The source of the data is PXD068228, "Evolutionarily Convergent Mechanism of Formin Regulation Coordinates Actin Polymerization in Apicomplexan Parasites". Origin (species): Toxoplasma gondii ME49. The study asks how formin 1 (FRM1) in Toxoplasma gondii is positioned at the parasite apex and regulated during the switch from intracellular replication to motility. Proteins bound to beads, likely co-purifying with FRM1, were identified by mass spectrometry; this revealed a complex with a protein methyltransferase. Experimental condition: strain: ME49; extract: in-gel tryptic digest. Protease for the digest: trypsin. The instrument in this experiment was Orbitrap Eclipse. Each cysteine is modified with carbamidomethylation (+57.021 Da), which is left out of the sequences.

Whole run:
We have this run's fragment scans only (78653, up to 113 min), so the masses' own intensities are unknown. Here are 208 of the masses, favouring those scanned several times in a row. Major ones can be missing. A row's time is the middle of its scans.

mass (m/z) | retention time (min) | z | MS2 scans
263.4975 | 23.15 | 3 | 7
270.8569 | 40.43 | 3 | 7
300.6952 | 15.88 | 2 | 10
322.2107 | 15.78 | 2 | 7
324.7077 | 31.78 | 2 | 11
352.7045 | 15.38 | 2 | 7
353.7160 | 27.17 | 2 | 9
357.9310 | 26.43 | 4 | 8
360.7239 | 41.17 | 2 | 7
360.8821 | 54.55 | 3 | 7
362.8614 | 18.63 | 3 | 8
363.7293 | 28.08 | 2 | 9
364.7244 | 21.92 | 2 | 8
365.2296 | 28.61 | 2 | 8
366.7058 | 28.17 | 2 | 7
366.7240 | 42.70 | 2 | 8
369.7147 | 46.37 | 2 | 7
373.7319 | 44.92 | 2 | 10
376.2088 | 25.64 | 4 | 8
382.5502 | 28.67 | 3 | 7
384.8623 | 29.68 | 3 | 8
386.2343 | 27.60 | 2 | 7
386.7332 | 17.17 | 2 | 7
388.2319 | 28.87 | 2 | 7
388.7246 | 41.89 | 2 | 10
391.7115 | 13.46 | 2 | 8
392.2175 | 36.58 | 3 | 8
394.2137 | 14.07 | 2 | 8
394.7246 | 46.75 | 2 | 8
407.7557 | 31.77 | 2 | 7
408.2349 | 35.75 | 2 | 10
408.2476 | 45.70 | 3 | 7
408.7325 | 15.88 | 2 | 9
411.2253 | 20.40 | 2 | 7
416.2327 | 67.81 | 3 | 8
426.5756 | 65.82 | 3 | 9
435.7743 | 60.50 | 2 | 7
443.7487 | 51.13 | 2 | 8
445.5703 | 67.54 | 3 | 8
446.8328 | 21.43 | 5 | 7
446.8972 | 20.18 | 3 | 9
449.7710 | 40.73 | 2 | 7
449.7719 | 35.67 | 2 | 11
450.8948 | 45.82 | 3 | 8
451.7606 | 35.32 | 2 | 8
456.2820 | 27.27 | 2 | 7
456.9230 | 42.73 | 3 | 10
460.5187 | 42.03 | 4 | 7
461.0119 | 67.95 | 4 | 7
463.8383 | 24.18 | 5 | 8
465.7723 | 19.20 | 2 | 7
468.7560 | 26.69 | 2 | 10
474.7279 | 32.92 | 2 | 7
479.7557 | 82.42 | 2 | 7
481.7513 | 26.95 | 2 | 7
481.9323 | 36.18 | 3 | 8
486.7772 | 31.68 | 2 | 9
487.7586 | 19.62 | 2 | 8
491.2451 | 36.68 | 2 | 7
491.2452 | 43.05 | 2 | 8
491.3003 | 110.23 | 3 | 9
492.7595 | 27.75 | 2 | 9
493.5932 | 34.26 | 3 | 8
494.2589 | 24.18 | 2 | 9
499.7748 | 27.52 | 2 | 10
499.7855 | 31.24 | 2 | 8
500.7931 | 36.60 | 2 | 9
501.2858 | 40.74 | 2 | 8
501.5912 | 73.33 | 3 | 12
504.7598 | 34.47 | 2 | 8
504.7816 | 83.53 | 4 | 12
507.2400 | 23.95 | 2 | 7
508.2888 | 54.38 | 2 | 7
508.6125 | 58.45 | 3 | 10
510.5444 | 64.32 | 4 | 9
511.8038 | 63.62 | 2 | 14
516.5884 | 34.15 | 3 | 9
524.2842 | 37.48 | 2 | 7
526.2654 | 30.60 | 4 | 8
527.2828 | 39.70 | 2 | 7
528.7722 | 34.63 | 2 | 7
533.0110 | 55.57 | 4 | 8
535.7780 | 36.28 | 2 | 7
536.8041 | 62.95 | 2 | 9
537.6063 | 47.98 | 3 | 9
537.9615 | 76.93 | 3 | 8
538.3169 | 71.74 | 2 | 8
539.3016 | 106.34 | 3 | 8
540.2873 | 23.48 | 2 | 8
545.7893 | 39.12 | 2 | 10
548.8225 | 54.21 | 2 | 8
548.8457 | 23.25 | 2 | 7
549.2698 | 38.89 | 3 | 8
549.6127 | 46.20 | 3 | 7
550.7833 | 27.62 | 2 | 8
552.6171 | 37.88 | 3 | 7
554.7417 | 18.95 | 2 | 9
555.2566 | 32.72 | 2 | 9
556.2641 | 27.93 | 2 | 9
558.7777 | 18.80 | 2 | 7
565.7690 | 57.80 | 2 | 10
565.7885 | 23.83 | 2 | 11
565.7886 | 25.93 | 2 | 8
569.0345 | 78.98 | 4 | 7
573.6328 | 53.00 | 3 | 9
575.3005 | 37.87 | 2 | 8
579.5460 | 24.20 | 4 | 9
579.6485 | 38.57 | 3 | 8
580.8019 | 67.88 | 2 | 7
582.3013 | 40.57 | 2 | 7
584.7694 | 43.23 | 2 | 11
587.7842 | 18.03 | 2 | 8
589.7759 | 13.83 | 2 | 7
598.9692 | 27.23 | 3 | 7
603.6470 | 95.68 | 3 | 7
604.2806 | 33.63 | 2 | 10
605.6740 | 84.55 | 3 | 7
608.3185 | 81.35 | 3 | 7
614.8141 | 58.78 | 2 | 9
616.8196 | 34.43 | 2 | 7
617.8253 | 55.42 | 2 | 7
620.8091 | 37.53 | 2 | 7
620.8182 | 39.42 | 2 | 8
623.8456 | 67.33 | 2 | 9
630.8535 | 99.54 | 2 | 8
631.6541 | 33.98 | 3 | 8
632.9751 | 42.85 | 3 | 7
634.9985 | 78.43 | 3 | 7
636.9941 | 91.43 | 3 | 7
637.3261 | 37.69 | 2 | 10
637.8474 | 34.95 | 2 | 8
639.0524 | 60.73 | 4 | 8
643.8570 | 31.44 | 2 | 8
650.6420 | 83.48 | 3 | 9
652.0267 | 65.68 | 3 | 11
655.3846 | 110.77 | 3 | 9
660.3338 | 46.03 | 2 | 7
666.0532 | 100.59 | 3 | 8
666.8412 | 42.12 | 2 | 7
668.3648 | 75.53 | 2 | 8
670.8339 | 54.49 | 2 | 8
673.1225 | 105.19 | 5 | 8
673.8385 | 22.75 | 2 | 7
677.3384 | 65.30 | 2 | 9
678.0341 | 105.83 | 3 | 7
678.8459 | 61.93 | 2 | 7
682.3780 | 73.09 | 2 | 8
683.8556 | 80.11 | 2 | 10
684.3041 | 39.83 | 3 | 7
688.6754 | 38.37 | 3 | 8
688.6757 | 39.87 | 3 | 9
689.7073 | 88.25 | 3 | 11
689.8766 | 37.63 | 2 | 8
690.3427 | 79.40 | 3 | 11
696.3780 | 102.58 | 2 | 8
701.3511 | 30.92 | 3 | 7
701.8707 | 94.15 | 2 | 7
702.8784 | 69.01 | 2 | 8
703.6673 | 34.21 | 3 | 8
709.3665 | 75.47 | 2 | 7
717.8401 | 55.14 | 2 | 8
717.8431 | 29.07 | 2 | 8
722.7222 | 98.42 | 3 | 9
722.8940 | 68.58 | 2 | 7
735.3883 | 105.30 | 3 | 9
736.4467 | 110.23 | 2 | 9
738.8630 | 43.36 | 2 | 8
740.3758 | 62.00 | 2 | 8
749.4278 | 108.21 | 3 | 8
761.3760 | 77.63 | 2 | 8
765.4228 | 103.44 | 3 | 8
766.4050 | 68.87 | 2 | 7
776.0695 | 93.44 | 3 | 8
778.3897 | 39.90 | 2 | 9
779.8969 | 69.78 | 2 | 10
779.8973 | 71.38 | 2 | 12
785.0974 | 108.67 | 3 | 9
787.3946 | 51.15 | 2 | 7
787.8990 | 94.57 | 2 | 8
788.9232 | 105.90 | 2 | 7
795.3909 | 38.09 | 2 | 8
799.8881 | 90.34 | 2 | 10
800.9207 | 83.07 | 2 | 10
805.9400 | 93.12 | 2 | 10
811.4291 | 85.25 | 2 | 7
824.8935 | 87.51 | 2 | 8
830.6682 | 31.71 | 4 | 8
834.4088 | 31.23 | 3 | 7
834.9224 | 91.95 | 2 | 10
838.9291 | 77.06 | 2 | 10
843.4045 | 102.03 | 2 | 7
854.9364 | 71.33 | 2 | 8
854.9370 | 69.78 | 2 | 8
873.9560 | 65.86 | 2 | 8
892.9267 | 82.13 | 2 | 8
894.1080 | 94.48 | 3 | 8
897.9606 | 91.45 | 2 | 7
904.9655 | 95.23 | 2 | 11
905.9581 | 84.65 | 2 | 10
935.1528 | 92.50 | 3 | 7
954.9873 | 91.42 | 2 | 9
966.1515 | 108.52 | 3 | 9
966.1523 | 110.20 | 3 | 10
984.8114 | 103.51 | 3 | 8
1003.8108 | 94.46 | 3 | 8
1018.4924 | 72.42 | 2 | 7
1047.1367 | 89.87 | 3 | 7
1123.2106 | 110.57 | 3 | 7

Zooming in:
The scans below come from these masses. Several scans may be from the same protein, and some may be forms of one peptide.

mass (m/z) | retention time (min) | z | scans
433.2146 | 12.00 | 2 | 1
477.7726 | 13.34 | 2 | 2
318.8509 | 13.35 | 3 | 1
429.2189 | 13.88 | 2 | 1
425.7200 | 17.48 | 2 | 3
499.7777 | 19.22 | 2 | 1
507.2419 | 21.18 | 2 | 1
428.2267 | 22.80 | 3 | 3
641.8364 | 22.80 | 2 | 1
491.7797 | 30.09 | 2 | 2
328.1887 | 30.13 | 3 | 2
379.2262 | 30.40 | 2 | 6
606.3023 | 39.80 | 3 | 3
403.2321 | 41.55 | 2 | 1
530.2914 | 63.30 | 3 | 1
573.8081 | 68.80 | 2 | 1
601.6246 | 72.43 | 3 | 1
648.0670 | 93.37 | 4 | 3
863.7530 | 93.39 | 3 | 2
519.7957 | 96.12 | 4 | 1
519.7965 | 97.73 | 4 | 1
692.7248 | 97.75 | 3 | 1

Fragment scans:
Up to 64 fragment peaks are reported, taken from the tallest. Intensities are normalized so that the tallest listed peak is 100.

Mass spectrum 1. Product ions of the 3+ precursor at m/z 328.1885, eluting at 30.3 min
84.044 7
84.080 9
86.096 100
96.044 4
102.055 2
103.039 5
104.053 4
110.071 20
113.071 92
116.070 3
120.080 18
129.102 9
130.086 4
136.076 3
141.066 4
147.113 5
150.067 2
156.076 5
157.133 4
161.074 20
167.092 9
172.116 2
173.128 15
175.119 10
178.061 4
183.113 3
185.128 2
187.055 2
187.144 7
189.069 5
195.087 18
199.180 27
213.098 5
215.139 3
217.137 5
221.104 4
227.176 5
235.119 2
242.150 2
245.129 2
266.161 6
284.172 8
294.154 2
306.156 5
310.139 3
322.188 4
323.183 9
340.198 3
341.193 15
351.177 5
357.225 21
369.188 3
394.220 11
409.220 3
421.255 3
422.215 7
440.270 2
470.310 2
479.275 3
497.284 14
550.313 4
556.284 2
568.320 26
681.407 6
Proposed peptides:
#1 GMLLAGVGHK (prob. 0.99)
Peak annotations: 147.11 y1, 284.17 y2, 341.19 y3, 497.28 y5, 568.32 y6, 681.41 y7, 189.07 b2, 129.10 y1-H2O, 130.09 y1-NH3, 266.16 y2-H2O, 323.18 y3-H2O, 161.07 a2, 322.19 p-H2O+++, 242.15 int(LAG), 294.15 int(VGH), 351.18 int(GVGH), 84.08 immonium K-NH3, 86.10 immonium L/I, 104.05 immonium M, 110.07 immonium H

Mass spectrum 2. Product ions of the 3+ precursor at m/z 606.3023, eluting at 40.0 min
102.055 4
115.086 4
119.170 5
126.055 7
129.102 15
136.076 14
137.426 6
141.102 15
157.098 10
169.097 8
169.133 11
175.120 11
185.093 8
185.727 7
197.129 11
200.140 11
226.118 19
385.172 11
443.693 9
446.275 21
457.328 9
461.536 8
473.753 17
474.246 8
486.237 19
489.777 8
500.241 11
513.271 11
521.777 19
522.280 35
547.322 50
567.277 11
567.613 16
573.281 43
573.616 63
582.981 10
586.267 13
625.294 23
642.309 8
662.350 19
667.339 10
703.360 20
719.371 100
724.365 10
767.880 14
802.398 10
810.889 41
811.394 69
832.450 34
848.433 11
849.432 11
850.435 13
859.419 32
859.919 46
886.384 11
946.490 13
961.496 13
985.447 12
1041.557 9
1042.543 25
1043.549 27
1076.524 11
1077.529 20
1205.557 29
Proposed peptides:
#1 VPSEAKEDELGDTTGLR (prob. 0.99)
Peak annotations: 175.12 y1, 446.28 y4, 547.32 y5, 662.35 y6, 719.37 y7, 832.45 y8, 961.50 y9, 1076.52 y10, 1205.56 y11, 667.34 y12++, 810.89 y15++, 859.42 y16++, 573.28 y16+++, 197.13 b2, 985.45 b9, 169.13 a2, 385.17 int(PSEA), 513.27 int(PSEAK), 642.31 int(PSEAKE), 102.06 immonium E, 573.62 y16+++ 13C, 811.39 y15++ 13C, 859.92 y16++ 13C

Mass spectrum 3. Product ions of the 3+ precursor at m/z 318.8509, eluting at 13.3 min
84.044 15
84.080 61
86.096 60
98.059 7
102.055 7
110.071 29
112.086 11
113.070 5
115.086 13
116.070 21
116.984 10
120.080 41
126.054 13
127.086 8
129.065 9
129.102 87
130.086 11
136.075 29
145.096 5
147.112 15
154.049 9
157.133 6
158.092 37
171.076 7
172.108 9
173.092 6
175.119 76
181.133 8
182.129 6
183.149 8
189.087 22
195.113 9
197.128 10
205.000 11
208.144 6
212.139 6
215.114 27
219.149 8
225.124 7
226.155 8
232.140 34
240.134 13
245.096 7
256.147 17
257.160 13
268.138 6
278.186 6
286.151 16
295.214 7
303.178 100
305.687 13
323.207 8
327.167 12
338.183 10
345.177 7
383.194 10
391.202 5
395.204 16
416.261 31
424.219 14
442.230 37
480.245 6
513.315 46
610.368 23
Proposed peptides:
#1 SEKPPLAGR (prob. 0.99)
Peak annotations: 175.12 y1, 232.14 y2, 303.18 y3, 416.26 y4, 513.32 y5, 257.16 y5++, 610.37 y6, 305.69 y6++, 345.18 b3, 173.09 b3++, 442.23 b4, 158.09 y1-NH3, 215.11 y2-NH3, 286.15 y3-NH3, 327.17 b3-H2O, 424.22 b4-H2O, 189.09 a2, 129.07 int(AG), 195.11 int(PP), 226.16 int(KP), 323.21 int(KPP), 84.04 immonium E-H2O, 84.08 immonium K-NH3, 86.10 immonium L/I, 102.06 immonium E, 112.09 immonium R-NH3

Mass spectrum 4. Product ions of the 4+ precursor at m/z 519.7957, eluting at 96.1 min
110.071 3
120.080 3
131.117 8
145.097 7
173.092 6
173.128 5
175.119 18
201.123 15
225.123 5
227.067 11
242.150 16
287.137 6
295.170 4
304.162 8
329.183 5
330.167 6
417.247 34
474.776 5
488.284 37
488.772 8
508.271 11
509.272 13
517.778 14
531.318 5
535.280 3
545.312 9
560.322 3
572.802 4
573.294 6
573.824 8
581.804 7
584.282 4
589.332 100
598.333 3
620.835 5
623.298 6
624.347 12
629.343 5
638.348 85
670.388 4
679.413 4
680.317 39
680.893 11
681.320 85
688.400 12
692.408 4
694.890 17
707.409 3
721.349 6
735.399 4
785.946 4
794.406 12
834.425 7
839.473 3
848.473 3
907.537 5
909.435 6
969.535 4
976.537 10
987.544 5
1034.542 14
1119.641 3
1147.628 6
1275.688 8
Proposed peptides:
#1 LQSLLHFHIGEIVTALER (prob. 0.99)
Peak annotations: 175.12 y1, 304.16 y2, 417.25 y3, 488.28 y4, 589.33 y5, 295.17 y5++, 688.40 y6, 987.54 y9, 242.15 b2, 329.18 b3, 692.41 b6, 839.47 b7, 976.54 b8, 488.77 b8++, 545.31 b9++, 573.82 b10++, 1275.69 b11, 638.35 b11++, 694.89 b12++, 287.14 y2-NH3, 670.39 y6-H2O, 969.54 y9-H2O, 225.12 b2-NH3, 629.34 b11-H2O++, 785.95 b14-H2O++, 145.10 int(TA-CO), 173.09 int(TA), 173.13 int(SL-CO), 201.12 int(SL), 535.28 int(LHFH), 110.07 immonium H, 120.08 immonium F

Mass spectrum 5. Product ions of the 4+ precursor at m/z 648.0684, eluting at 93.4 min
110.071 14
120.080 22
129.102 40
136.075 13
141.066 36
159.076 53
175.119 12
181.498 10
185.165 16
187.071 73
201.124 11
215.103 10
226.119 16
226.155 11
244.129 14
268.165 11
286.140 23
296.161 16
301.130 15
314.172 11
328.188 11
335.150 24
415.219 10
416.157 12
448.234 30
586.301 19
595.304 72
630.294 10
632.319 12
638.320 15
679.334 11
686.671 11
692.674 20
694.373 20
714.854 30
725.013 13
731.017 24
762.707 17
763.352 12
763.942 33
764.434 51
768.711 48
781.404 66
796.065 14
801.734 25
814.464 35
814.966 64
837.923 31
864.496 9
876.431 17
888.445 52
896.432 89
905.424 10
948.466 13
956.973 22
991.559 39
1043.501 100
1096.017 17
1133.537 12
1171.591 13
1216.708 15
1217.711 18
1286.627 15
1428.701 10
Proposed peptides:
#1 GEVLDYHTFVAADKFDSVFICR (prob. 0.99)
Peak annotations: 175.12 y1, 335.15 y2, 448.23 y3, 595.30 y4, 694.37 y5, 781.40 y6, 896.43 y7, 1043.50 y8, 1171.59 y9, 586.30 y9++, 1286.63 y10, 679.33 y11++, 1428.70 y12, 714.85 y12++, 837.92 y14++, 888.45 y15++, 956.97 y16++, 638.32 y16+++, 692.67 y17+++, 1096.02 y18++, 731.02 y18+++, 768.71 y19+++, 801.73 y20+++, 187.07 b2, 286.14 b3, 948.47 y16-NH3++, 159.08 a2, 244.13 int(DK), 301.13 int(YH), 328.19 int(VLD), 416.16 int(DYH), 110.07 immonium H, 120.08 immonium F, 136.08 immonium Y

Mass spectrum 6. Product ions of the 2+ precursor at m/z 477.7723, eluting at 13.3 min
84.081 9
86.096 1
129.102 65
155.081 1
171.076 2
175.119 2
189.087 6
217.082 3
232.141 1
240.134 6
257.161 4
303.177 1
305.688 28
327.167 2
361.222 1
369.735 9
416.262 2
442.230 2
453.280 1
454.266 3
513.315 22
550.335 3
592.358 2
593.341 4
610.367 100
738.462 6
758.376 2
Same neutral mass as scan 3, in a different charge state and at about the same time. Recurring here: that scan's y1, y2, y3, y4, y5, y5++, y6 and y6++.
Proposed peptides:
#1 SEKPPLAGR (prob. 0.99)
Peak annotations: 175.12 y1, 232.14 y2, 303.18 y3, 416.26 y4, 513.32 y5, 257.16 y5++, 610.37 y6, 305.69 y6++, 738.46 y7, 369.74 y7++, 217.08 b2, 442.23 b4, 593.34 y6-NH3, 361.22 y7-NH3++, 327.17 b3-H2O, 189.09 a2, 84.08 immonium K-NH3, 86.10 immonium L/I

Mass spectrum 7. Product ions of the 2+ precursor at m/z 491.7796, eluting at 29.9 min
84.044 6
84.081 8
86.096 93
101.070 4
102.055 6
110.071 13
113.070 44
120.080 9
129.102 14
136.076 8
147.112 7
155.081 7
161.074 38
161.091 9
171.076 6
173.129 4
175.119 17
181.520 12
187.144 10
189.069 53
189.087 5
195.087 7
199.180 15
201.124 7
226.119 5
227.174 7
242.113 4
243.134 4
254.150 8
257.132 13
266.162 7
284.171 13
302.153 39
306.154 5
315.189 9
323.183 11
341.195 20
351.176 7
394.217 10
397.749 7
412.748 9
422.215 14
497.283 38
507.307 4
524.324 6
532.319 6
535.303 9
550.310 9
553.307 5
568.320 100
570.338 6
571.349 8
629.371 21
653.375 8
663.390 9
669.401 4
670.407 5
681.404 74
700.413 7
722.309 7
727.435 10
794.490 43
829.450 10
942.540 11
Same neutral mass as scan 1, in a different charge state and at about the same time. Shared peaks include scan 1's b2, y1, y2, y3, y5, y6 and y7.
Proposed peptides:
#1 GMLLAGVGHK (prob. 0.99)
Peak annotations: 147.11 y1, 284.17 y2, 341.20 y3, 497.28 y5, 568.32 y6, 681.40 y7, 794.49 y8, 397.75 y8++, 189.07 b2, 302.15 b3, 129.10 y1-H2O, 266.16 y2-H2O, 323.18 y3-H2O, 161.07 a2, 195.09 int(GH), 199.18 int(LL-CO), 227.17 int(LL), 351.18 int(GVGH), 84.08 immonium K-NH3, 86.10 immonium L/I, 110.07 immonium H

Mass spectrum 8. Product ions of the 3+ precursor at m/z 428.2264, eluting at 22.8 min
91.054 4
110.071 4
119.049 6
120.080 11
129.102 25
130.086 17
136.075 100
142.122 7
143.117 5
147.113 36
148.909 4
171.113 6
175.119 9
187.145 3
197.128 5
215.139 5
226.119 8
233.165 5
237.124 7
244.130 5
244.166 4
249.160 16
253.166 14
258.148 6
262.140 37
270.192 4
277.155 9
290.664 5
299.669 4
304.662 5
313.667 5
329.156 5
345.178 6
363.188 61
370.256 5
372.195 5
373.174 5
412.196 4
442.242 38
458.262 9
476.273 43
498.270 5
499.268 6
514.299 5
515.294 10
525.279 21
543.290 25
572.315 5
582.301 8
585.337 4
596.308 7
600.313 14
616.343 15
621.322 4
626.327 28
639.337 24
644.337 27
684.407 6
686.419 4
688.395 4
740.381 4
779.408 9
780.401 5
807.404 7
Proposed peptides:
#1 LRGDTTYLTDK (prob. 0.99)
Peak annotations: 147.11 y1, 262.14 y2, 363.19 y3, 476.27 y4, 639.34 y5, 740.38 y6, 270.19 b2, 442.24 b4, 543.29 b5, 644.34 b6, 807.40 b7, 129.10 y1-H2O, 130.09 y1-NH3, 244.13 y2-H2O, 345.18 y3-H2O, 458.26 y4-H2O, 621.32 y5-H2O, 253.17 b2-NH3, 525.28 b5-H2O, 626.33 b6-H2O, 313.67 b6-H2O++, 515.29 a5, 616.34 a6, 779.41 a7, 187.15 int(LT-CO), 197.13 int(LT-H2O), 215.14 int(LT), 249.16 int(YL-CO), 277.16 int(YL), 329.16 int(RGD), 136.08 immonium Y

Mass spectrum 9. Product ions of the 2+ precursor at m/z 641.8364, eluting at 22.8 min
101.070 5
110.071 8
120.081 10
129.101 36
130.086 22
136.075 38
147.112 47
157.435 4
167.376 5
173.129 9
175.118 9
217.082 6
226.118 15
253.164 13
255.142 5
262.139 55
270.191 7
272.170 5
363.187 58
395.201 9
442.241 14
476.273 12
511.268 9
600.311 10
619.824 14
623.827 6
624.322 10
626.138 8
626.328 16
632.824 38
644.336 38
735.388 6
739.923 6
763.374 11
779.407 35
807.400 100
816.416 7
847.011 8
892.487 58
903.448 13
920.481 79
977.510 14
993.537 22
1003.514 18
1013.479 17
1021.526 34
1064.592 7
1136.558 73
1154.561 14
The same neutral mass as scan 8, in a different charge state and at about the same time. Recurring here: that scan's b2, b4, b6, b7, y1, y2, y3 and y4.
Proposed peptides:
#1 LRGDTTYLTDK (prob. 0.99)
Peak annotations: 147.11 y1, 262.14 y2, 363.19 y3, 476.27 y4, 1013.48 y9, 270.19 b2, 442.24 b4, 644.34 b6, 807.40 b7, 920.48 b8, 1021.53 b9, 511.27 b9++, 1136.56 b10, 129.10 y1-H2O, 130.09 y1-NH3, 253.16 b2-NH3, 626.33 b6-H2O, 395.20 b7-H2O++, 903.45 b8-NH3, 1003.51 b9-H2O, 779.41 a7, 892.49 a8, 993.54 a9, 632.82 p-H2O++, 217.08 int(DT), 136.08 immonium Y

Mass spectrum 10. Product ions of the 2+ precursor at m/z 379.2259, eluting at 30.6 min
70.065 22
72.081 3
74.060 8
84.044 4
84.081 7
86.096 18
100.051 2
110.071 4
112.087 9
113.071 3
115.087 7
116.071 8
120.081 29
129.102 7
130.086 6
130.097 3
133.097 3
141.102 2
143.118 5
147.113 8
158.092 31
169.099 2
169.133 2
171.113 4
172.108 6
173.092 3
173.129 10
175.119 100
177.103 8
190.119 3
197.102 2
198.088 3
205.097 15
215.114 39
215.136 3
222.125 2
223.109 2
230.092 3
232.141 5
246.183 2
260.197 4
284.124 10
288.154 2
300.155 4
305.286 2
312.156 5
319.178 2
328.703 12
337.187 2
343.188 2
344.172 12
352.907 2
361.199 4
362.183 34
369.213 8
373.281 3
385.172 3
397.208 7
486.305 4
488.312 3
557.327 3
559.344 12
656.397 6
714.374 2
Proposed peptides:
#1 TPADILK (prob. 0.99)
Peak annotations: 147.11 y1, 260.20 y2, 373.28 y3, 488.31 y4, 559.34 y5, 656.40 y6, 328.70 y6++, 385.17 b4, 129.10 y1-H2O, 130.09 y1-NH3, 74.06 a1, 171.11 a2, 70.07 immonium P, 84.08 immonium K-NH3, 86.10 immonium L/I

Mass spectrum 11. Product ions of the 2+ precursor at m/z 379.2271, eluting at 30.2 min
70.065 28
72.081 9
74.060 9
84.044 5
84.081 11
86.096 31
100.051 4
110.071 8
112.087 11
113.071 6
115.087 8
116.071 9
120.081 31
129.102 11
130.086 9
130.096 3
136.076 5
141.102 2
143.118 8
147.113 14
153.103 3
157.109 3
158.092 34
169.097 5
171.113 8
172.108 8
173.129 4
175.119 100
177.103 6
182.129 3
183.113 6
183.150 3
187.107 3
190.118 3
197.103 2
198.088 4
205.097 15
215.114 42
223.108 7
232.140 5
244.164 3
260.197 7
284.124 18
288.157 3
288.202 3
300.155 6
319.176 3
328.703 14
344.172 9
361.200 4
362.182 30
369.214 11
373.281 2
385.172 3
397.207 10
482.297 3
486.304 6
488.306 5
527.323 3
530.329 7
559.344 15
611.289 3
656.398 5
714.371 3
Same precursor as scan 10 and at about the same time. Recurring here: that scan's b4, y1, y2, y3, y4, y5, y6 and y6++.
Proposed peptides:
#1 TPADILK (prob. 0.99)
Peak annotations: 147.11 y1, 260.20 y2, 373.28 y3, 488.31 y4, 559.34 y5, 656.40 y6, 328.70 y6++, 385.17 b4, 129.10 y1-H2O, 130.09 y1-NH3, 74.06 a1, 171.11 a2, 284.12 int(PAD), 300.16 int(ADI), 397.21 int(PADI), 70.07 immonium P, 84.08 immonium K-NH3, 86.10 immonium L/I

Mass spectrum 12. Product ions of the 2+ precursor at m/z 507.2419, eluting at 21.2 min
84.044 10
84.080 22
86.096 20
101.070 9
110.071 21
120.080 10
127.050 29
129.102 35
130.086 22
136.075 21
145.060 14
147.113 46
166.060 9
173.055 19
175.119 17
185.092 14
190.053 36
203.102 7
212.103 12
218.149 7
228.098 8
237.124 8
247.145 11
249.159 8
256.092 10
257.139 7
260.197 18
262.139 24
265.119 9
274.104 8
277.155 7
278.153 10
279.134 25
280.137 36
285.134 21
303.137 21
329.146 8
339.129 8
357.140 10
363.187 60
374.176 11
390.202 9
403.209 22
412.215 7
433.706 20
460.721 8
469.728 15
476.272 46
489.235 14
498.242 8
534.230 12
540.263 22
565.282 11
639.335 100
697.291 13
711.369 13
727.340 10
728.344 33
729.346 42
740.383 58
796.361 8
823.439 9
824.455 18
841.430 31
Relative to scan 8, this peptide measures about 269.19 Da lighter. Shared peaks include that scan's y1, y2, y3, y4, y5 and y6. Shifted by that mass: that scan's b4 to 173.06 (b2 here), b5 to 274.10 (b3 here).
Proposed peptides:
#1 GDTTYLTDK (prob. 0.99)
Peak annotations: 147.11 y1, 262.14 y2, 363.19 y3, 476.27 y4, 639.34 y5, 740.38 y6, 841.43 y7, 173.06 b2, 274.10 b3, 129.10 y1-H2O, 130.09 y1-NH3, 412.22 y7-H2O++, 469.73 y8-H2O++, 256.09 b3-H2O, 357.14 b4-H2O, 145.06 a2, 498.24 p-H2O++, 185.09 int(TT-H2O), 203.10 int(TT), 237.12 int(TY-CO), 249.16 int(YL-CO), 265.12 int(TY), 277.16 int(YL), 84.08 immonium K-NH3, 86.10 immonium L/I, 136.08 immonium Y

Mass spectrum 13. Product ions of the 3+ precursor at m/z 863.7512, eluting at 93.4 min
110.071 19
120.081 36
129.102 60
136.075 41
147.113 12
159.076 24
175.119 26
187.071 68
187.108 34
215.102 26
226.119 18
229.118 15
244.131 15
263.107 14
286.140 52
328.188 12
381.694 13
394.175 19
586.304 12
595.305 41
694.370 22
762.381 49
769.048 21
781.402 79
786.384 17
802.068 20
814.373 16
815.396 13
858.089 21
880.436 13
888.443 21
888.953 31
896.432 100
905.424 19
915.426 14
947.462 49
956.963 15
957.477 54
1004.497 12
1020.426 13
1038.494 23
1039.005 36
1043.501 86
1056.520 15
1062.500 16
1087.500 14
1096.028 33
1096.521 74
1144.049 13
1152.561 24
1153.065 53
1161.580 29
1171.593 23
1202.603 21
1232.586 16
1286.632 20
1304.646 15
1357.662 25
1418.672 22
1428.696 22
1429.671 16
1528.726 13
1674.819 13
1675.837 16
The same neutral mass as scan 5, at another charge and at about the same time. The peaks in common include scan 5's y8, y9, y9++, y10, y12, y15++, y16++ and y18++.
Proposed peptides:
#1 GEVLDYHTFVAADKFDSVFICR (prob. 0.99)
Peak annotations: 175.12 y1, 595.31 y4, 694.37 y5, 781.40 y6, 896.43 y7, 1043.50 y8, 1171.59 y9, 586.30 y9++, 1286.63 y10, 1357.66 y11, 1428.70 y12, 1674.82 y14, 888.44 y15++, 956.96 y16++, 1038.49 y17++, 1096.03 y18++, 1152.56 y19++, 187.07 b2, 286.14 b3, 814.37 b7, 915.43 b8, 1062.50 b9, 1232.59 b11, 1418.67 b13, 1087.50 y18-NH3++, 1144.05 y19-NH3++, 1528.73 b14-H2O, 1675.84 b15-H2O, 159.08 a2, 786.38 a7, 858.09 p-NH3+++, 187.11 int(SV), 229.12 int(EV), 244.13 int(DK), 328.19 int(VLD), 110.07 immonium H, 120.08 immonium F, 136.08 immonium Y, 1096.52 y18++ 13C, 1153.07 y19++ 13C

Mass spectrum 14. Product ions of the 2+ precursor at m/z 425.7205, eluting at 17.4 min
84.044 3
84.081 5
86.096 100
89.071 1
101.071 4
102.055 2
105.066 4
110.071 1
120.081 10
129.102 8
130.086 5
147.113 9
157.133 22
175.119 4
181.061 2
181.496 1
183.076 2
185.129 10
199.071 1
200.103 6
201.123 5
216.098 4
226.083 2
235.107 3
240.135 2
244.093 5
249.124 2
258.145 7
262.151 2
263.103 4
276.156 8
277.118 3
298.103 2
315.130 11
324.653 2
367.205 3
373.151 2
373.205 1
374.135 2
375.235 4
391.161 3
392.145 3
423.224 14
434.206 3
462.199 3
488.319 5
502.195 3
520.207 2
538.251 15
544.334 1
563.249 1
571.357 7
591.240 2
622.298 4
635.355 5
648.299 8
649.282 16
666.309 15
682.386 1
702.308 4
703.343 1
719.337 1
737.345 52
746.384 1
Proposed peptides:
#1 IAQDFEK (prob. 0.99)
Peak annotations: 147.11 y1, 276.16 y2, 423.22 y3, 538.25 y4, 666.31 y5, 737.35 y6, 185.13 b2, 129.10 y1-H2O, 130.09 y1-NH3, 258.15 y2-H2O, 648.30 y5-H2O, 649.28 y5-NH3, 324.65 y5-H2O++, 719.34 y6-H2O, 157.13 a2, 200.10 int(AQ), 216.10 int(QD-CO), 235.11 int(DF-CO), 244.09 int(QD), 249.12 int(FE-CO), 263.10 int(DF), 277.12 int(FE), 315.13 int(AQD), 374.14 int(DFE-H2O), 391.16 int(QDF), 392.15 int(DFE), 462.20 int(AQDF), 520.21 int(QDFE), 84.04 immonium E-H2O, 84.08 immonium K-NH3, 86.10 immonium L/I, 101.07 immonium Q, 102.06 immonium E, 120.08 immonium F

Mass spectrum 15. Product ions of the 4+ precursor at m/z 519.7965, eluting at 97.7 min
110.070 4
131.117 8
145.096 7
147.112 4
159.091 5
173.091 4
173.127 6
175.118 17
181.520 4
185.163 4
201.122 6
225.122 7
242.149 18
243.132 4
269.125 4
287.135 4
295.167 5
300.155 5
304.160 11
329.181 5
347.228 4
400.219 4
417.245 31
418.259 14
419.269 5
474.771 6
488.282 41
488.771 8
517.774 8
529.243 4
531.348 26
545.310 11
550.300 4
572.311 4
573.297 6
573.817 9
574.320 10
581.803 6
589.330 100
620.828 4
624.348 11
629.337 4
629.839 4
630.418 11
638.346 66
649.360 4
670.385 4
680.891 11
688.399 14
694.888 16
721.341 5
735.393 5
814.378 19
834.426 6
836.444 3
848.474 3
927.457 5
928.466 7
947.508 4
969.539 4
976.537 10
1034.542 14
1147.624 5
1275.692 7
The same precursor as scan 4, but 2 min later. Recurring here: scan 4's b12++, y1, y2, y3, y4, y5, y5++ and y6.
Proposed peptides:
#1 LQSLLHFHIGEIVTALER (prob. 0.99)
Peak annotations: 175.12 y1, 304.16 y2, 417.25 y3, 488.28 y4, 589.33 y5, 295.17 y5++, 688.40 y6, 242.15 b2, 329.18 b3, 976.54 b8, 488.77 b8++, 545.31 b9++, 573.82 b10++, 1275.69 b11, 638.35 b11++, 694.89 b12++, 287.14 y2-NH3, 400.22 y3-NH3, 572.31 y5-NH3, 670.39 y6-H2O, 969.54 y9-H2O, 225.12 b2-NH3, 629.34 b11-H2O++, 629.84 b11-NH3++, 145.10 int(TA-CO), 173.09 int(TA), 173.13 int(SL-CO), 201.12 int(SL), 243.13 int(EI), 300.16 int(IGE), 110.07 immonium H, 574.32 b10++ 13C
Further peaks fit a co-eluting peptide: LPACSLGDLVLATVK, charge 3, m/z 519.63; its peaks: 147.11 y1, 347.23 y3, 529.24 b5, 531.35 y5, 630.42 y6, 814.38 b8, 927.46 b9

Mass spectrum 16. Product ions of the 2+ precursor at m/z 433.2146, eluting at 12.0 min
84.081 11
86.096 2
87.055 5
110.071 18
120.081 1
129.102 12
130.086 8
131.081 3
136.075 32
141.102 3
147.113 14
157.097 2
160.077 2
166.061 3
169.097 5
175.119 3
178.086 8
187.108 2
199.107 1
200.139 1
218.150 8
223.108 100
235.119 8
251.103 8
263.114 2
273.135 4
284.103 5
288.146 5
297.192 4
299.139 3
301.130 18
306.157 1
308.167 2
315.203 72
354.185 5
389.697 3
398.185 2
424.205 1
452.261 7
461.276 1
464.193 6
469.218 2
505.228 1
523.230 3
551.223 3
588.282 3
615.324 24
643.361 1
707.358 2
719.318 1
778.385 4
Proposed peptides:
#1 SYYHPAK (prob. 0.99)
Peak annotations: 147.11 y1, 218.15 y2, 315.20 y3, 452.26 y4, 615.32 y5, 308.17 y5++, 778.39 y6, 389.70 y6++, 251.10 b2, 551.22 b4, 719.32 b6, 129.10 y1-H2O, 130.09 y1-NH3, 200.14 y2-H2O, 297.19 y3-H2O, 223.11 a2, 523.23 a4, 424.21 p-H2O++, 141.10 int(PA-CO), 169.10 int(PA), 235.12 int(HP), 273.14 int(YH-CO), 301.13 int(YH), 306.16 int(HPA), 398.19 int(YHP), 464.19 int(YYH), 469.22 int(YHPA), 84.08 immonium K-NH3, 110.07 immonium H, 136.08 immonium Y

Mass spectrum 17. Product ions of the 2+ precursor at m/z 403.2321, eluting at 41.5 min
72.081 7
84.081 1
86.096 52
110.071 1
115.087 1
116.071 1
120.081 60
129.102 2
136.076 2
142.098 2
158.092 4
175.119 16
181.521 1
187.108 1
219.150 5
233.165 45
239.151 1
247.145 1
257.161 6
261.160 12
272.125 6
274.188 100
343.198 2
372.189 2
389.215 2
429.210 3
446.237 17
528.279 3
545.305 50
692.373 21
Proposed peptides:
#1 LFVGDVR (prob. 0.99)
Peak annotations: 175.12 y1, 274.19 y2, 389.22 y3, 446.24 y4, 545.31 y5, 692.37 y6, 261.16 b2, 158.09 y1-NH3, 257.16 y2-NH3, 372.19 y3-NH3, 429.21 y4-NH3, 528.28 y5-NH3, 233.17 a2, 219.15 int(FV-CO), 247.15 int(FV), 272.13 int(VGD), 72.08 immonium V, 86.10 immonium L/I, 120.08 immonium F

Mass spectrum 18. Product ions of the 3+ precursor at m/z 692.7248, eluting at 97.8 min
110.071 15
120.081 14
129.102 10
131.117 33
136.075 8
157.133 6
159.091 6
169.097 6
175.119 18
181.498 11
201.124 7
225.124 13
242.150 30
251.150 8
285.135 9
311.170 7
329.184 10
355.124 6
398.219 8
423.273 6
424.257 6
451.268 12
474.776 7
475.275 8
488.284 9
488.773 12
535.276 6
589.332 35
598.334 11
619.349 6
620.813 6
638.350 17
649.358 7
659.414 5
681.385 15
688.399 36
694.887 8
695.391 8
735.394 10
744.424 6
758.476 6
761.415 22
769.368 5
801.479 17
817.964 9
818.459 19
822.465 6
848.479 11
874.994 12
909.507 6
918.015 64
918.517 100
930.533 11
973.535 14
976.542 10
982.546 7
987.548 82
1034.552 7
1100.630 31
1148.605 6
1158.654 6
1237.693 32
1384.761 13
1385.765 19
The same neutral mass as scan 4, at another charge, but 2 min later. Recurring here: that scan's b8++, b11++, b12++, y1, y4, y5, y6 and y9.
Proposed peptides:
#1 LQSLLHFHIGEIVTALER (prob. 0.99)
Peak annotations: 175.12 y1, 488.28 y4, 589.33 y5, 688.40 y6, 801.48 y7, 930.53 y8, 987.55 y9, 1100.63 y10, 1237.69 y11, 619.35 y11++, 1384.76 y12, 761.42 y13++, 817.96 y14++, 918.02 y16++, 242.15 b2, 329.18 b3, 976.54 b8, 488.77 b8++, 638.35 b11++, 694.89 b12++, 744.42 b13++, 909.51 y16-NH3++, 973.54 y17-NH3++, 225.12 b2-NH3, 311.17 b3-H2O, 424.26 b4-H2O, 201.12 int(SL), 251.15 int(LH), 285.14 int(HF), 398.22 int(LHF), 451.27 int(SLLH), 535.28 int(LHFH), 110.07 immonium H, 120.08 immonium F, 695.39 b12++ 13C, 818.46 y14++ 13C, 918.52 y16++ 13C, 1385.77 y12 13C

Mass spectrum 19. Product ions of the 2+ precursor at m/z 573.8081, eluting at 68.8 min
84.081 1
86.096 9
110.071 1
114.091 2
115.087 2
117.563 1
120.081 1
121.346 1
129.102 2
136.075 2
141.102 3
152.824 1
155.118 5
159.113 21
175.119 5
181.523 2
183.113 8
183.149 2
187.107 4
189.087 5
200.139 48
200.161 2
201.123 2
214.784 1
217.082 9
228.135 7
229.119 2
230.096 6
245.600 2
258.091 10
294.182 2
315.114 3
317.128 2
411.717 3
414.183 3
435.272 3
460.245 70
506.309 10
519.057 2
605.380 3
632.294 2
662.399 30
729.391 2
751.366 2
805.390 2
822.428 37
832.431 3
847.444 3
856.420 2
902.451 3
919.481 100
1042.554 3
Proposed peptides:
#1 NLPCGVAFIR (prob. 0.99)
Peak annotations: 175.12 y1, 435.27 y3, 506.31 y4, 605.38 y5, 662.40 y6, 822.43 y7, 411.72 y7++, 919.48 y8, 460.25 y8++, 228.14 b2, 902.45 y8-NH3, 200.14 a2, 230.10 int(PC-CO), 258.09 int(PC), 315.11 int(PCG), 317.13 int(CGV), 414.18 int(PCGV), 86.10 immonium L/I, 120.08 immonium F

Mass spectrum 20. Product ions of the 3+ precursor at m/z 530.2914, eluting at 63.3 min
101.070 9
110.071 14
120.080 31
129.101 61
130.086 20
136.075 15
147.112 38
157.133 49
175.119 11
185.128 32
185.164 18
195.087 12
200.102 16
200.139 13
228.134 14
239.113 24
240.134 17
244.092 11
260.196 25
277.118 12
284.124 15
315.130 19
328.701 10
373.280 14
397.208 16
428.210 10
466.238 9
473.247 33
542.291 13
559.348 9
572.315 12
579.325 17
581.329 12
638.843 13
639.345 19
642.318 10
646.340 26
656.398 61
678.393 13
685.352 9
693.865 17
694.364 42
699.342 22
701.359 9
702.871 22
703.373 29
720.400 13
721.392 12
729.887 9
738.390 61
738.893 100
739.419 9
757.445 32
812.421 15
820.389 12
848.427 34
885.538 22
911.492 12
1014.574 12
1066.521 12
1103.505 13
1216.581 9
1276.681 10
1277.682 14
Compared with scan 14, this peptide measures about 738.43 Da heavier. Recurring here: that scan's b2 and y1. Shifted by that mass: scan 14's y2 to 1014.57 (y9 here), y4 to 1276.68 (y11 here).
Proposed peptides:
#1 IAQDFEKTPADILK (prob. 0.99)
Peak annotations: 147.11 y1, 260.20 y2, 373.28 y3, 559.35 y5, 656.40 y6, 328.70 y6++, 757.45 y7, 885.54 y8, 1014.57 y9, 581.33 y10++, 1276.68 y11, 638.84 y11++, 702.87 y12++, 738.39 y13++, 185.13 b2, 428.21 b4, 1216.58 b11, 129.10 y1-H2O, 130.09 y1-NH3, 693.87 y12-H2O++, 694.36 y12-NH3++, 157.13 a2, 200.10 int(AQ), 244.09 int(QD), 277.12 int(FE), 284.12 int(PAD), 315.13 int(AQD), 397.21 int(PADI), 101.07 immonium Q, 120.08 immonium F, 639.35 y11++ 13C, 703.37 y12++ 13C, 738.89 y13++ 13C, 1277.68 y11 13C

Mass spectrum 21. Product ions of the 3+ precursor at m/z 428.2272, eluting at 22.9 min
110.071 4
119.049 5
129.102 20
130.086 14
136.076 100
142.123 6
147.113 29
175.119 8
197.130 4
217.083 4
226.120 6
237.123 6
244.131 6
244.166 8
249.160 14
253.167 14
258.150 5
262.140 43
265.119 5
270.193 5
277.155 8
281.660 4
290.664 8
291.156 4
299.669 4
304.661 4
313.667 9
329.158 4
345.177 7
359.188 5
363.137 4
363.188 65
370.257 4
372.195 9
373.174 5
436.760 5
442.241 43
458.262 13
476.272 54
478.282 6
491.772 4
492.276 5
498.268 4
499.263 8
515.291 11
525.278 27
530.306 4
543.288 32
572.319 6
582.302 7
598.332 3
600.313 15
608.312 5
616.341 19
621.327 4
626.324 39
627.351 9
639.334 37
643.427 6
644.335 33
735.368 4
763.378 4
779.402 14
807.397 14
Same neutral mass as scan 9, in a different charge state and at about the same time. Recurring here: that scan's b2, b4, b6, b7, y1, y2, y3 and y4.
Proposed peptides:
#1 LRGDTTYLTDK (prob. 0.99)
Peak annotations: 147.11 y1, 262.14 y2, 363.19 y3, 476.27 y4, 639.33 y5, 270.19 b2, 442.24 b4, 543.29 b5, 644.34 b6, 807.40 b7, 129.10 y1-H2O, 130.09 y1-NH3, 244.13 y2-H2O, 345.18 y3-H2O, 458.26 y4-H2O, 621.33 y5-H2O, 253.17 b2-NH3, 525.28 b5-H2O, 626.32 b6-H2O, 313.67 b6-H2O++, 515.29 a5, 616.34 a6, 779.40 a7, 217.08 int(DT), 237.12 int(TY-CO), 249.16 int(YL-CO), 265.12 int(TY), 277.16 int(YL), 329.16 int(RGD), 136.08 immonium Y

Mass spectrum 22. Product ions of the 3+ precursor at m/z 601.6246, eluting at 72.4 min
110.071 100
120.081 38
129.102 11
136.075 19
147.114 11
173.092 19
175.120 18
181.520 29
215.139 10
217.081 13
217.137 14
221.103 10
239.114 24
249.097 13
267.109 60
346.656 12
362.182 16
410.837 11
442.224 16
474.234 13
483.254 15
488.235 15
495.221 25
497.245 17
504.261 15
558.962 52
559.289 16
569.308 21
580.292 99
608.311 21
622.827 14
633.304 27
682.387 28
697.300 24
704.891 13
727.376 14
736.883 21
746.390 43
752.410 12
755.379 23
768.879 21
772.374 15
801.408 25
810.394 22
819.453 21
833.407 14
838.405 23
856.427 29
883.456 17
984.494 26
Proposed peptides:
#1 HELDLFTHLEM[Oxidation]VM[Oxidation]R (prob. 0.99)
Peak annotations: 175.12 y1, 697.30 y5, 810.39 y6, 474.23 y7++, 768.88 y12++, 833.41 y13++, 267.11 b2, 495.22 b4, 608.31 b5, 755.38 b6, 856.43 b7, 497.25 b8++, 504.26 y4-CH4SO, 633.30 y5-CH4SO, 746.39 y6-CH4SO, 883.46 y7-CH4SO, 984.49 y8-CH4SO, 736.88 y12-CH4SO++, 801.41 y13-CH4SO++, 249.10 b2-H2O, 362.18 b3-H2O, 838.41 b7-H2O, 488.24 b8-H2O++, 239.11 a2, 580.29 p-CH4SO+++, 110.07 immonium H, 120.08 immonium F

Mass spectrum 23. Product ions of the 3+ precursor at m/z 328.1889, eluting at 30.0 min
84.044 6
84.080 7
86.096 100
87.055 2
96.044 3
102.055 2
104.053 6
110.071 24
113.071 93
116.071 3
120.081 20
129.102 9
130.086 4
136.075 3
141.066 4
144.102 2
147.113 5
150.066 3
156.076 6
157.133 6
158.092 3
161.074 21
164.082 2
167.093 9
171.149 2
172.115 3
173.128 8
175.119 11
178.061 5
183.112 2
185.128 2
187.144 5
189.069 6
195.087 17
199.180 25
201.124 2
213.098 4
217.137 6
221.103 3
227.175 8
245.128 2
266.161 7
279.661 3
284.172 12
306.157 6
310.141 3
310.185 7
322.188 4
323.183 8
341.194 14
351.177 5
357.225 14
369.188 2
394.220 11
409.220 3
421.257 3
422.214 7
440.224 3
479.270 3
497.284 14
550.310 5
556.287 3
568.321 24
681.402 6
Same neutral mass as scan 7, at another charge and at about the same time. Recurring here: that scan's b2, y1, y2, y3, y5, y6 and y7.
Proposed peptides:
#1 GMLLAGVGHK (prob. 0.99)
Peak annotations: 147.11 y1, 284.17 y2, 341.19 y3, 497.28 y5, 568.32 y6, 681.40 y7, 189.07 b2, 129.10 y1-H2O, 130.09 y1-NH3, 266.16 y2-H2O, 323.18 y3-H2O, 161.07 a2, 322.19 p-H2O+++, 351.18 int(GVGH), 84.08 immonium K-NH3, 86.10 immonium L/I, 104.05 immonium M, 110.07 immonium H

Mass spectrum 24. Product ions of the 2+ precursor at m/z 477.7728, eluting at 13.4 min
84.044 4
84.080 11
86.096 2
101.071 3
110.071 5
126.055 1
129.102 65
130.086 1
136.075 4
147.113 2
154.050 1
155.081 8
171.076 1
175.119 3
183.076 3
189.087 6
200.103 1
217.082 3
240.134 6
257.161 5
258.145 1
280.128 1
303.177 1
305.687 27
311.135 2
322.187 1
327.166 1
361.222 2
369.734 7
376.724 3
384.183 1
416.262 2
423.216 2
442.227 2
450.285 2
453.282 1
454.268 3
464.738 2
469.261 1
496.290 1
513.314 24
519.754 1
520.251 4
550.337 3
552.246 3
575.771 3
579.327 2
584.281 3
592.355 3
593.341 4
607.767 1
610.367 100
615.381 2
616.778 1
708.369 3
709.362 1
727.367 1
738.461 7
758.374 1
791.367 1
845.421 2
The same neutral mass as scan 3, in a different charge state and at about the same time. Shared peaks include that scan's b4, y1, y3, y4, y5, y5++, y6 and y6++.
Proposed peptides:
#1 SEKPPLAGR (prob. 0.99)
Peak annotations: 175.12 y1, 303.18 y3, 416.26 y4, 513.31 y5, 257.16 y5++, 610.37 y6, 305.69 y6++, 738.46 y7, 369.73 y7++, 217.08 b2, 442.23 b4, 496.29 y5-NH3, 593.34 y6-NH3, 361.22 y7-NH3++, 327.17 b3-H2O, 189.09 a2, 469.26 p-NH3++, 240.13 int(EK-H2O), 258.15 int(EK), 84.04 immonium E-H2O, 84.08 immonium K-NH3, 86.10 immonium L/I
Further peaks fit a co-eluting peptide: QAQQMHEEFRK, charge 3, m/z 477.90; its peaks: 147.11 y1, 200.10 b2, 450.29 y3, 579.33 y4, 708.37 y5, 845.42 y6

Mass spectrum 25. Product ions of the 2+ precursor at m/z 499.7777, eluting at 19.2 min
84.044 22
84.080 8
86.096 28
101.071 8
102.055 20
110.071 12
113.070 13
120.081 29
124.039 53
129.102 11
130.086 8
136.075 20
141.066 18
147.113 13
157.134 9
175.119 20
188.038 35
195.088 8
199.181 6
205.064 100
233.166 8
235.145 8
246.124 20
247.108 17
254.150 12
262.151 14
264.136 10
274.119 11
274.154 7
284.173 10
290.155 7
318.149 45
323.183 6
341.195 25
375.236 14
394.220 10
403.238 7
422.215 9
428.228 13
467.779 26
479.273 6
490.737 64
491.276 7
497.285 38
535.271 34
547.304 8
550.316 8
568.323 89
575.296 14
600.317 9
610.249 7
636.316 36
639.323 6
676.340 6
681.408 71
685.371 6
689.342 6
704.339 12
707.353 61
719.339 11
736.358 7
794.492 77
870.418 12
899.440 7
Compared with scan 23, the neutral mass is about 16.00 Da heavier. Shared peaks include that scan's y1, y2, y3, y5, y6 and y7. Moved by the same mass: that scan's b2 to 205.06.
Proposed peptides:
#1 GM[Oxidation]LLAGVGHK (prob. 0.99)
Peak annotations: 147.11 y1, 284.17 y2, 341.20 y3, 497.29 y5, 568.32 y6, 681.41 y7, 794.49 y8, 205.06 b2, 318.15 b3, 129.10 y1-H2O, 130.09 y1-NH3, 323.18 y3-H2O, 141.07 b2-CH4SO, 254.15 b3-CH4SO, 290.16 a3, 467.78 p-CH4SO++, 84.08 immonium K-NH3, 86.10 immonium L/I, 110.07 immonium H

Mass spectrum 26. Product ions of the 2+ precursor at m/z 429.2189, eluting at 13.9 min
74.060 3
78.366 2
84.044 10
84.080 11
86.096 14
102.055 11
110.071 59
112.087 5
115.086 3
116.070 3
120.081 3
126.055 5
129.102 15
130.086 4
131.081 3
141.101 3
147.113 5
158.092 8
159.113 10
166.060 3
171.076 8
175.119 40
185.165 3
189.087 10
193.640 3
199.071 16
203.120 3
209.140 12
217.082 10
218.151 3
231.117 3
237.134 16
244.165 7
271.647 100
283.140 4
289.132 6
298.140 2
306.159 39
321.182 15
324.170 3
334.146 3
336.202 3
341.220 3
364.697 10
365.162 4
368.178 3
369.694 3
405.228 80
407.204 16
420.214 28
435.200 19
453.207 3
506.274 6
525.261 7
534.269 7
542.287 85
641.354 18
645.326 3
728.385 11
Proposed peptides:
#1 ESVHVMR (prob. 0.99)
Peak annotations: 175.12 y1, 306.16 y2, 405.23 y3, 542.29 y4, 271.65 y4++, 641.35 y5, 321.18 y5++, 728.39 y6, 364.70 y6++, 217.08 b2, 453.21 b4, 158.09 y1-NH3, 289.13 y2-NH3, 525.26 y4-NH3, 199.07 b2-H2O, 298.14 b3-H2O, 435.20 b4-H2O, 534.27 b5-H2O, 102.06 a1, 189.09 a2, 420.21 p-H2O++, 203.12 int(VM-CO), 209.14 int(VH-CO), 231.12 int(VM), 237.13 int(VH), 336.20 int(VHV), 84.04 immonium E-H2O, 110.07 immonium H, 112.09 immonium R-NH3

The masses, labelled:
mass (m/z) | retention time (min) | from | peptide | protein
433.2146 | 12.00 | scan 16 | SYYHPAK | Splicing factor 3b, subunit 3, putative (A0A125YIG4)
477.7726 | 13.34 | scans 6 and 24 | SEKPPLAGR | Splicing factor 3b, subunit 3, putative (A0A125YIG4)
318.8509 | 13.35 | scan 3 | SEKPPLAGR | Splicing factor 3b, subunit 3, putative (A0A125YIG4)
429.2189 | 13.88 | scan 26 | ESVHVMR | Splicing factor 3b, subunit 3, putative (A0A125YIG4)
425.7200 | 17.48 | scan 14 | IAQDFEK | Splicing factor 3b, subunit 3, putative (A0A125YIG4)
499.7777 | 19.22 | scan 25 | GM[Oxidation]LLAGVGHK | Splicing factor 3b, subunit 3, putative (A0A125YIG4)
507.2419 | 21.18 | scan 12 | GDTTYLTDK | Splicing factor 3b, subunit 3, putative (A0A125YIG4)
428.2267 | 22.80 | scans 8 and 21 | LRGDTTYLTDK | Splicing factor 3b, subunit 3, putative (A0A125YIG4)
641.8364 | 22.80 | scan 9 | LRGDTTYLTDK | Splicing factor 3b, subunit 3, putative (A0A125YIG4)
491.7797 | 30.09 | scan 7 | GMLLAGVGHK | Splicing factor 3b, subunit 3, putative (A0A125YIG4)
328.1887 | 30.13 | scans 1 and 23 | GMLLAGVGHK | Splicing factor 3b, subunit 3, putative (A0A125YIG4)
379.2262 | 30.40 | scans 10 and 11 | TPADILK | Splicing factor 3b, subunit 3, putative (A0A125YIG4)
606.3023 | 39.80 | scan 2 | VPSEAKEDELGDTTGLR | Splicing factor 3b, subunit 3, putative (A0A125YIG4)
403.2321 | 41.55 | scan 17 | LFVGDVR | Splicing factor 3b, subunit 3, putative (A0A125YIG4)
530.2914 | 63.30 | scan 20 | IAQDFEKTPADILK | Splicing factor 3b, subunit 3, putative (A0A125YIG4)
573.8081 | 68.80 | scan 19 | NLPCGVAFIR | Splicing factor 3b, subunit 3, putative (A0A125YIG4)
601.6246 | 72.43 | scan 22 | HELDLFTHLEM[Oxidation]VM[Oxidation]R | Splicing factor 3b, subunit 3, putative (A0A125YIG4)
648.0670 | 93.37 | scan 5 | GEVLDYHTFVAADKFDSVFICR | Splicing factor 3b, subunit 3, putative (A0A125YIG4)
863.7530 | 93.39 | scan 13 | GEVLDYHTFVAADKFDSVFICR | Splicing factor 3b, subunit 3, putative (A0A125YIG4)
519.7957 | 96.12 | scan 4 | LQSLLHFHIGEIVTALER | Splicing factor 3b, subunit 3, putative (A0A125YIG4)
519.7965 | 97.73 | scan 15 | LQSLLHFHIGEIVTALER | Splicing factor 3b, subunit 3, putative (A0A125YIG4)
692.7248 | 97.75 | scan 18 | LQSLLHFHIGEIVTALER | Splicing factor 3b, subunit 3, putative (A0A125YIG4)

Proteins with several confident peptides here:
- Scans 1, 2, 3, 4, 5, 6, 7, 8, 9, 10, 11, 12, 13, 14, 15, 16, 17, 18, 19, 20, 21, 22, 23, 24, 25 and 26: 15 peptides of Splicing factor 3b, subunit 3, putative (TGME49_230960, A0A125YIG4). These scans cover residues 974-983, 1002-1011, 1017-1030, 1053-1102, 1106-1123, 1153-1175, 1182-1188 and 1210-1223 of its 1233 residues.